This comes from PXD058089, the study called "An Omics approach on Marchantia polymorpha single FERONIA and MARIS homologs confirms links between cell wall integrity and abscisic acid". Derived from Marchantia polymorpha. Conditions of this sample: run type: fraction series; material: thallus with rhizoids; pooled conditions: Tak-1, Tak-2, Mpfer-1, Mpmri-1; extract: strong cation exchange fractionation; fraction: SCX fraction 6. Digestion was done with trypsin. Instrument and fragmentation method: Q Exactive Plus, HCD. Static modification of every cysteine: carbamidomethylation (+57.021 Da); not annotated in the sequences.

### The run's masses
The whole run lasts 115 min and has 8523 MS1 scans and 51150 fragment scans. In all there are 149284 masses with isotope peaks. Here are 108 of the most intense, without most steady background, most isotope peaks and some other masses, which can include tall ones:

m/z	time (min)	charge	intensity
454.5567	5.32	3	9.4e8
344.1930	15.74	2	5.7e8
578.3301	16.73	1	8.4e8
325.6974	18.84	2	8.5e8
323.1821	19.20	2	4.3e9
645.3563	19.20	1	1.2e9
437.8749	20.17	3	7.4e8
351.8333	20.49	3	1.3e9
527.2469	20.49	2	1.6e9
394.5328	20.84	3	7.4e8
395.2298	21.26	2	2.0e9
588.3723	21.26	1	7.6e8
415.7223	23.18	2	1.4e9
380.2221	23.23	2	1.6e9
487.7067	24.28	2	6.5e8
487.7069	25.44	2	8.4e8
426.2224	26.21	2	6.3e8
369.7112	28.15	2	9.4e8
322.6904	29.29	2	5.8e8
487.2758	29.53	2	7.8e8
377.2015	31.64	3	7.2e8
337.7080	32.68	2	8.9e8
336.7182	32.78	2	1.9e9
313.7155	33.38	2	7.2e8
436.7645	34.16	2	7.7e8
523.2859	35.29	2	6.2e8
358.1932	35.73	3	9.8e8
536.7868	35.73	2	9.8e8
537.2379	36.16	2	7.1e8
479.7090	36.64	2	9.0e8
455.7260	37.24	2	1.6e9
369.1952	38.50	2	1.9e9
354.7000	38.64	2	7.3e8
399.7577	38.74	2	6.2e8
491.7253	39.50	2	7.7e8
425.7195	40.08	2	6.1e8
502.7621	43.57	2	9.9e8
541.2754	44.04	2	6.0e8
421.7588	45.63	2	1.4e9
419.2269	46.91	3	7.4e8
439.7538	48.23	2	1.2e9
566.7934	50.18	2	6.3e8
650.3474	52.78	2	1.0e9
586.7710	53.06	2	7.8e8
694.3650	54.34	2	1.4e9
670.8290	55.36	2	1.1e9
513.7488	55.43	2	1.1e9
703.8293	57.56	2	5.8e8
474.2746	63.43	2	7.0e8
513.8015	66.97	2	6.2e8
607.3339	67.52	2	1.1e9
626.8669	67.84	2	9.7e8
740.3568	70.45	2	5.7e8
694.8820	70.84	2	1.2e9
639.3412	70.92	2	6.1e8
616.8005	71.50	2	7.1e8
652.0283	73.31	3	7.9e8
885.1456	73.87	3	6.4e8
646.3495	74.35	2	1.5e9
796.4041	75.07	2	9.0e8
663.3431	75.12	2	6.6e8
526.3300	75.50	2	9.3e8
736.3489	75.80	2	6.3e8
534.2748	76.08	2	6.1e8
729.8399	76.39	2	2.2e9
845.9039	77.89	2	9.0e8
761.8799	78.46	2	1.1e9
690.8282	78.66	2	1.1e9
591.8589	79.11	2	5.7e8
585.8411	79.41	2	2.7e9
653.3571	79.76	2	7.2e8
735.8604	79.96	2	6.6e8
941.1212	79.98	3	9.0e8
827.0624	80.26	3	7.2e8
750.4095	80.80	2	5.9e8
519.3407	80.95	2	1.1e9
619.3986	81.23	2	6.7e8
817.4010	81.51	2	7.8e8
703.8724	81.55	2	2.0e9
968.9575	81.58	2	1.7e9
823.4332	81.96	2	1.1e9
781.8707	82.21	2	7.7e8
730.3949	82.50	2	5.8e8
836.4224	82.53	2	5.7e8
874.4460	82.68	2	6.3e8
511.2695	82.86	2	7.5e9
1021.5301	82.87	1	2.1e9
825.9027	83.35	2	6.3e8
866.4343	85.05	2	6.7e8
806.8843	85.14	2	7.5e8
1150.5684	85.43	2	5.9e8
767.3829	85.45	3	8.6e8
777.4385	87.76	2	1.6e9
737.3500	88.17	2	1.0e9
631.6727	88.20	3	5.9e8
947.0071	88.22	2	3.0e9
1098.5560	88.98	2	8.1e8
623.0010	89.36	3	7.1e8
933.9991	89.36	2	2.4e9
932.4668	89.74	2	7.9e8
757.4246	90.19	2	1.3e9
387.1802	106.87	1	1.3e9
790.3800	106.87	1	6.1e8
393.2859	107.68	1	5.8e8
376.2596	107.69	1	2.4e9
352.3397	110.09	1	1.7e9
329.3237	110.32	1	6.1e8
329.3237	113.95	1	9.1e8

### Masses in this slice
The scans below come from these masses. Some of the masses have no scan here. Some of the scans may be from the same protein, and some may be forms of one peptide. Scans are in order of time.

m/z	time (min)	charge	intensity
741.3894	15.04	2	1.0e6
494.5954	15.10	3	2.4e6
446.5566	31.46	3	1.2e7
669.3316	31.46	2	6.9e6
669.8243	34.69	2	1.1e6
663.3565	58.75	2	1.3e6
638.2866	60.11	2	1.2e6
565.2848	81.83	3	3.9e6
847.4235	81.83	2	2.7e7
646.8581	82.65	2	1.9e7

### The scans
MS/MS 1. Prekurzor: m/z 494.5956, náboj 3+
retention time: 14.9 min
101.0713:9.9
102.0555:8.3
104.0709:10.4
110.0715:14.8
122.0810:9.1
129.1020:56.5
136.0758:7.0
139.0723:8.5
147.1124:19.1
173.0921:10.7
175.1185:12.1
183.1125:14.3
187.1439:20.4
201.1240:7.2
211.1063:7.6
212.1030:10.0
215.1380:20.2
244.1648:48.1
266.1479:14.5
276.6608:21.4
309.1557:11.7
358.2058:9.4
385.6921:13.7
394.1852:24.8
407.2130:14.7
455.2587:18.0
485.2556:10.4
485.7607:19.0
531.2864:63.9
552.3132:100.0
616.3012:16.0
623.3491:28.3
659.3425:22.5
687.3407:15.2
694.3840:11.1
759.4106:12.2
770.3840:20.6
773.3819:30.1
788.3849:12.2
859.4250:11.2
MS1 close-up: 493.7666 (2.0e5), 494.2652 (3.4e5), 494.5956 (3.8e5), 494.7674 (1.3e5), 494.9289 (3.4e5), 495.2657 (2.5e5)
Match: KSSQAGGATAAPPNPK - 0.99
Source protein: Small EDRK-rich factor-like N-terminal domain-containing protein (AXG93_40s1170, A0A176WBN7)
Marked peaks:
101.0713 Q immonium
129.1020 y1-H2O
147.1124 y1
173.0921 int(AT)
212.1030 int(PN)
244.1648 y2
266.1479 int(APP)
276.6608 y5²⁺
309.1557 int(PPN)
358.2058 y3
385.6921 b9-H2O²⁺
455.2587 y4
552.3132 y5
616.3012 b7
623.3491 y6
659.3425 a8
687.3407 b8
694.3840 y7
770.3840 b9-H2O
788.3849 b9
859.4250 b10

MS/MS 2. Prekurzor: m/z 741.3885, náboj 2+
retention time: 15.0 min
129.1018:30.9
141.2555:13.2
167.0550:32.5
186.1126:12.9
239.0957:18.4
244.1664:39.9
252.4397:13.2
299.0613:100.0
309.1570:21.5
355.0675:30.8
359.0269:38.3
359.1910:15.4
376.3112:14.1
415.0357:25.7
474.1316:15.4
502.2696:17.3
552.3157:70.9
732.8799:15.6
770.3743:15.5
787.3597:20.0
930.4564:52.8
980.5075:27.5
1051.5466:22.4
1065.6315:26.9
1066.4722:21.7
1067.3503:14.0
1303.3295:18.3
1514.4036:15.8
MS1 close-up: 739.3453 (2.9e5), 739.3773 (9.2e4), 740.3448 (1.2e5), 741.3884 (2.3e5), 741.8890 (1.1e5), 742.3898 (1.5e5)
Match: KSSQAGGATAAPPNPK - 0.90
Source protein: Small EDRK-rich factor-like N-terminal domain-containing protein (AXG93_40s1170, A0A176WBN7)
Marked peaks:
129.1018 y1-H2O
244.1664 y2
309.1570 int(PPN)
502.2696 b5
552.3157 y5
732.8799 p-NH3²⁺
770.3743 b9-H2O
930.4564 b11
980.5075 y11
1051.5466 y12

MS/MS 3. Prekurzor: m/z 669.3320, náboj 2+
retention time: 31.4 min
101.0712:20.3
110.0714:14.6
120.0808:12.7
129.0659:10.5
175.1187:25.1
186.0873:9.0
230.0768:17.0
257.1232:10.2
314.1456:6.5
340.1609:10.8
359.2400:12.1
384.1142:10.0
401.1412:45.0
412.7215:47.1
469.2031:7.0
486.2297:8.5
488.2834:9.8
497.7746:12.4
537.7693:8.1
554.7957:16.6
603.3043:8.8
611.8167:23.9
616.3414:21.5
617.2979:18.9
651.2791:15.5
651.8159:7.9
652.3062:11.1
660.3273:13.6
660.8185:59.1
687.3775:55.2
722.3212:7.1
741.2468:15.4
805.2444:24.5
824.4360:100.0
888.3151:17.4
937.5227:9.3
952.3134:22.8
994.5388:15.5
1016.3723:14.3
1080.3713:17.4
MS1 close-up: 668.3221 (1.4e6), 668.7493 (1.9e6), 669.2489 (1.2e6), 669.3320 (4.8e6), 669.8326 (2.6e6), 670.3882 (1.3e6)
Match: DNNGIHAQEALR - 0.99
Source protein: Uncharacterized protein (AXG93_2278s1020, A0A176WGK7)
Marked peaks:
101.0712 Q immonium
110.0714 H immonium
175.1187 y1
230.0768 b2
359.2400 y3
384.1142 b4-NH3
401.1412 b4
412.7215 y7²⁺
488.2834 y4
497.7746 y9²⁺
554.7957 y10²⁺
603.3043 y11-NH3²⁺
611.8167 y11²⁺
616.3414 y5
651.2791 b6
660.3273 p-H2O²⁺
660.8185 p-NH3²⁺
687.3775 y6
722.3212 b7
824.4360 y7
937.5227 y8
994.5388 y9

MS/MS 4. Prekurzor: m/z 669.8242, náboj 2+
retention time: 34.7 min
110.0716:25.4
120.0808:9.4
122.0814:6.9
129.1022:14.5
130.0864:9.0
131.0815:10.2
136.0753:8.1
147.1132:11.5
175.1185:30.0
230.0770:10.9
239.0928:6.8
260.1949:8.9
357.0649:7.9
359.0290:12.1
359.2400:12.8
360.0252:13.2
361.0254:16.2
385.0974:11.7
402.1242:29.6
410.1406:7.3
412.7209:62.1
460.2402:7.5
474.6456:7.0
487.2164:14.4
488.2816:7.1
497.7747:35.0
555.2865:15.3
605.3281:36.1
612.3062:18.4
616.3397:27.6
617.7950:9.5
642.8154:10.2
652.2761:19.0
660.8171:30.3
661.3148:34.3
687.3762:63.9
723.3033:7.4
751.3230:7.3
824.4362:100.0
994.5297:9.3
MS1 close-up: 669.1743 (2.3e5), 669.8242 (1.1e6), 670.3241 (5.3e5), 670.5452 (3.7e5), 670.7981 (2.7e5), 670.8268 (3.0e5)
Compared with scan 3, this peptide measures about 0.98 Da heavier. Recurring here: that scan's y1, y3, y4, y5, y6, y7, y7²⁺ and y9²⁺. Shifted by that mass, divided by the ion's charge: that scan's b4 to 402.1242, b7 to 723.3033, y10²⁺ to 555.2865, y11²⁺ to 612.3062.
Match: DNN(deam)GIHAQEALR - 0.99
Source protein: Uncharacterized protein (AXG93_2278s1020, A0A176WGK7)
Marked peaks:
110.0716 H immonium
175.1185 y1
230.0770 b2
359.2400 y3
385.0974 b4-NH3
402.1242 b4
412.7209 y7²⁺
488.2816 y4
497.7747 y9²⁺
555.2865 y10²⁺
612.3062 y11²⁺
616.3397 y5
660.8171 p-H2O²⁺
661.3148 p-NH3²⁺
687.3762 y6
723.3033 b7
824.4362 y7

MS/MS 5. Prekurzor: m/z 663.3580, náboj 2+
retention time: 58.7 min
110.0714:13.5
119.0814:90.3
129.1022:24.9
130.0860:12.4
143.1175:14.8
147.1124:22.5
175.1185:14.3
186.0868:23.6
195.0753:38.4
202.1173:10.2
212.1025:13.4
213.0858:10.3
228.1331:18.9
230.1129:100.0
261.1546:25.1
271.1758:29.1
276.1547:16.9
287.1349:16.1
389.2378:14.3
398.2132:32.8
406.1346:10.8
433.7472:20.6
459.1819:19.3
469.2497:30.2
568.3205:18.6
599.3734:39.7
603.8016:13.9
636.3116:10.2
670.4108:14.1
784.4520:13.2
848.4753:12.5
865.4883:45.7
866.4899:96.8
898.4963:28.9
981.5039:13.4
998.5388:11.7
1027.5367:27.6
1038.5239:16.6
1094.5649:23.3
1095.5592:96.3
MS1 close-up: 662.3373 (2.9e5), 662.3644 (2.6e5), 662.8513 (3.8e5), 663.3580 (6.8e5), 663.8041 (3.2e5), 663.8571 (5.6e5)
Match: AGGLENNAPLLEK - 0.99
Source protein: Copper transport protein (AXG93_3506s1270, A0A176VM04)
Marked peaks:
129.1022 y1-H2O
130.0860 y1-NH3
147.1124 y1
186.0868 b3
276.1547 y2
389.2378 y3
599.3734 y5
670.4108 y6
784.4520 y7
898.4963 y8
1027.5367 y9

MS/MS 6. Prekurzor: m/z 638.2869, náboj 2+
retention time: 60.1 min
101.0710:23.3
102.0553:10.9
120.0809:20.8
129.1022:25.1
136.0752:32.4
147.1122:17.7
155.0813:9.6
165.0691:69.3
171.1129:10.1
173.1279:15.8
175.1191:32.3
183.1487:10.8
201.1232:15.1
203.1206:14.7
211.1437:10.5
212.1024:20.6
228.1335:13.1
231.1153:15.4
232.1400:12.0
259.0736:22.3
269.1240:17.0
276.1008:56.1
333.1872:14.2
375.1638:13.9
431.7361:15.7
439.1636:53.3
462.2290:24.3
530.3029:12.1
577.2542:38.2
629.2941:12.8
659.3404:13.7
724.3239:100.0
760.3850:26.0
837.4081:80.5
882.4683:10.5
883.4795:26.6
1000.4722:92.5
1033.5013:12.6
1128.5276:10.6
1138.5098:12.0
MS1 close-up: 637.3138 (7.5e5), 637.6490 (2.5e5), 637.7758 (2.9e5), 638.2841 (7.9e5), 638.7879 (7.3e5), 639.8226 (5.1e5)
Match: M(ox)QYLFDETGR - 0.99
Source protein: alanine--glyoxylate transaminase (AXG93_3337s1000, A0A176W3M4)
Marked peaks:
101.0710 Q immonium
102.0553 E immonium
120.0809 F immonium
136.0752 Y immonium
175.1191 y1
212.1024 b2-CH4SO
232.1400 y2
259.0736 b2-NH3
276.1008 b2
333.1872 y3
375.1638 b3-CH4SO
439.1636 b3
462.2290 y4
577.2542 y5
724.3239 y6
837.4081 y7
1000.4722 y8
1128.5276 y9

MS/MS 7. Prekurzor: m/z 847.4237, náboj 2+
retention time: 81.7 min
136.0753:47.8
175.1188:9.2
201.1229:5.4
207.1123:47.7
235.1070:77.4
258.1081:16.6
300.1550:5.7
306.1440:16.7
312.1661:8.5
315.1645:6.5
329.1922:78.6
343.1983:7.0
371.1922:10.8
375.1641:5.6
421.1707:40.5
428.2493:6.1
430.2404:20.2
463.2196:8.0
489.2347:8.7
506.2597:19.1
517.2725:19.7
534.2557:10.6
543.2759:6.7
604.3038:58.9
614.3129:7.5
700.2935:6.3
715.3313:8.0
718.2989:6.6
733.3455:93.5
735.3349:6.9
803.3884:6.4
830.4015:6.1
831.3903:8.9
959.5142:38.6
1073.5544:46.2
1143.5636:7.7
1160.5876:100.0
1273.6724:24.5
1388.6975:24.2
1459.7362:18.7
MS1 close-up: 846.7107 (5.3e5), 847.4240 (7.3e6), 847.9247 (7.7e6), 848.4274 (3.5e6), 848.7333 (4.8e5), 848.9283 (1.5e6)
Match: YAADLSNLIESSTPGR - 0.99
Source protein: alanine--glyoxylate transaminase (AXG93_3337s1000, A0A176W3M4)
Marked peaks:
136.0753 Y immonium
175.1188 y1
201.1229 int(LS)
207.1123 a2
235.1070 b2
258.1081 int(AAD)
300.1550 int(ADL)
306.1440 b3
312.1661 y3-NH3
315.1645 int(LSN)
329.1922 y3
371.1922 int(AADL)
421.1707 b4
428.2493 int(LSNL)
430.2404 y4
506.2597 a5
517.2725 y5
534.2557 b5
604.3038 y6
715.3313 y7-H2O
718.2989 b7-NH3
733.3455 y7
735.3349 b7
830.4015 b8-H2O
831.3903 b8-NH3
959.5142 y9
1073.5544 y10
1143.5636 y11-NH3
1160.5876 y11
1273.6724 y12
1388.6975 y13
1459.7362 y14

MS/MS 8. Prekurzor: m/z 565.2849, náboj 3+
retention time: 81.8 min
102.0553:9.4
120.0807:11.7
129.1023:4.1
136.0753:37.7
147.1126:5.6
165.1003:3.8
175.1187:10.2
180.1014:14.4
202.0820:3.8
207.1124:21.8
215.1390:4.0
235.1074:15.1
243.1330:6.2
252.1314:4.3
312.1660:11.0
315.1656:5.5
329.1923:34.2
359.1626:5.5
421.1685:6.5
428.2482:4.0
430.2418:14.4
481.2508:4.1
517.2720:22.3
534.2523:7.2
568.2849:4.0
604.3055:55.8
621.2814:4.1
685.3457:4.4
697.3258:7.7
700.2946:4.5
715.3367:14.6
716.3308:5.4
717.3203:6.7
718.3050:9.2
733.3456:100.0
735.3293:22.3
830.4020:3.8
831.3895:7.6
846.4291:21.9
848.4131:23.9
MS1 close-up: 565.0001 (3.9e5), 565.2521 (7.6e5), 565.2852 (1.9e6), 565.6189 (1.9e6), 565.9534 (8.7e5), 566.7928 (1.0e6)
The same neutral mass as scan 7, in a different charge state and at about the same time. Shared peaks include scan 7's b5, b7, y1, y3, y4, y5, y6 and y7.
Match: YAADLSNLIESSTPGR - 0.99
Source protein: alanine--glyoxylate transaminase (AXG93_3337s1000, A0A176W3M4)
Marked peaks:
102.0553 E immonium
136.0753 Y immonium
165.1003 y3²⁺
175.1187 y1
202.0820 int(SN)
207.1124 a2
215.1390 int(IE-CO)
235.1074 b2
243.1330 int(IE)
312.1660 y3-NH3
315.1656 int(LSN)
329.1923 y3
421.1685 b4
428.2482 int(LSNL)
430.2418 y4
517.2720 y5
534.2523 b5
604.3055 y6
621.2814 b6
715.3367 y7-H2O
717.3203 b7-H2O
718.3050 b7-NH3
733.3456 y7
735.3293 b7
830.4020 b8-H2O
831.3895 b8-NH3
846.4291 y8
848.4131 b8

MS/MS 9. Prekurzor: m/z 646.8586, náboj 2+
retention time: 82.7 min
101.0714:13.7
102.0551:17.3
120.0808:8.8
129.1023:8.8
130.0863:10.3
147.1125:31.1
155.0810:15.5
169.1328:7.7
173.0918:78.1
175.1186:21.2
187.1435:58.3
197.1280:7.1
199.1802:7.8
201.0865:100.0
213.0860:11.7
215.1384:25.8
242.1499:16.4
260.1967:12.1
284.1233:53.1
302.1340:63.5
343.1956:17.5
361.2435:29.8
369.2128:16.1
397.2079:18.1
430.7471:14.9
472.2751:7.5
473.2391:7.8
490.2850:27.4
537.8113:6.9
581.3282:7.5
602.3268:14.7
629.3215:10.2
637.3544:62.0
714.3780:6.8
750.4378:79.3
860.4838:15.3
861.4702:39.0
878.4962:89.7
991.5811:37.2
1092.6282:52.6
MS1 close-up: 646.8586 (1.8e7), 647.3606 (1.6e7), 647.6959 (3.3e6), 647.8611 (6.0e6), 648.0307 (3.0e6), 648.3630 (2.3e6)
Match: AETLQLFETIK - 0.99
Source protein: alanine--glyoxylate transaminase (AXG93_3337s1000, A0A176W3M4)
Marked peaks:
101.0714 Q immonium
102.0551 E immonium
120.0808 F immonium
129.1023 y1-H2O
130.0863 y1-NH3
147.1125 y1
173.0918 a2
187.1435 int(TL-CO)
197.1280 int(TL-H2O)
201.0865 b2
215.1384 int(TL)
242.1499 int(LQ)
260.1967 y2
284.1233 b3-H2O
302.1340 b3
343.1956 int(TLQ)
361.2435 y3
397.2079 b4-H2O
430.7471 y7-H2O²⁺
472.2751 y4-H2O
490.2850 y4
537.8113 y9-H2O²⁺
637.3544 y5
750.4378 y6
860.4838 y7-H2O
861.4702 y7-NH3
878.4962 y7
991.5811 y8
1092.6282 y9

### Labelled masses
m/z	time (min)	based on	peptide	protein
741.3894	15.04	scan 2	KSSQAGGATAAPPNPK	Small EDRK-rich factor-like N-terminal domain-containing protein (A0A176WBN7)
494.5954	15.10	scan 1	KSSQAGGATAAPPNPK	Small EDRK-rich factor-like N-terminal domain-containing protein (A0A176WBN7)
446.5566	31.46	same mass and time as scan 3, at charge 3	DNNGIHAQEALR	Uncharacterized protein (A0A176WGK7)
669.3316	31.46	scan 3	DNNGIHAQEALR	Uncharacterized protein (A0A176WGK7)
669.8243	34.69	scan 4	DNN(deam)GIHAQEALR	Uncharacterized protein (A0A176WGK7)
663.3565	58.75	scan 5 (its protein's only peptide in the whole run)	AGGLENNAPLLEK	Copper transport protein (A0A176VM04) (rests on one peptide)
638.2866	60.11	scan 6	M(ox)QYLFDETGR	alanine--glyoxylate transaminase (A0A176W3M4)
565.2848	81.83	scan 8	YAADLSNLIESSTPGR	alanine--glyoxylate transaminase (A0A176W3M4)
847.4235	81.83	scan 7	YAADLSNLIESSTPGR	alanine--glyoxylate transaminase (A0A176W3M4)
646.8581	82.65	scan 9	AETLQLFETIK	alanine--glyoxylate transaminase (A0A176W3M4)

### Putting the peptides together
- Scans 6, 7, 8 and 9: 3 peptides of alanine--glyoxylate transaminase (AXG93_3337s1000, A0A176W3M4). These scans cover residues 95-104, 245-260 and 433-443 of its 486 residues.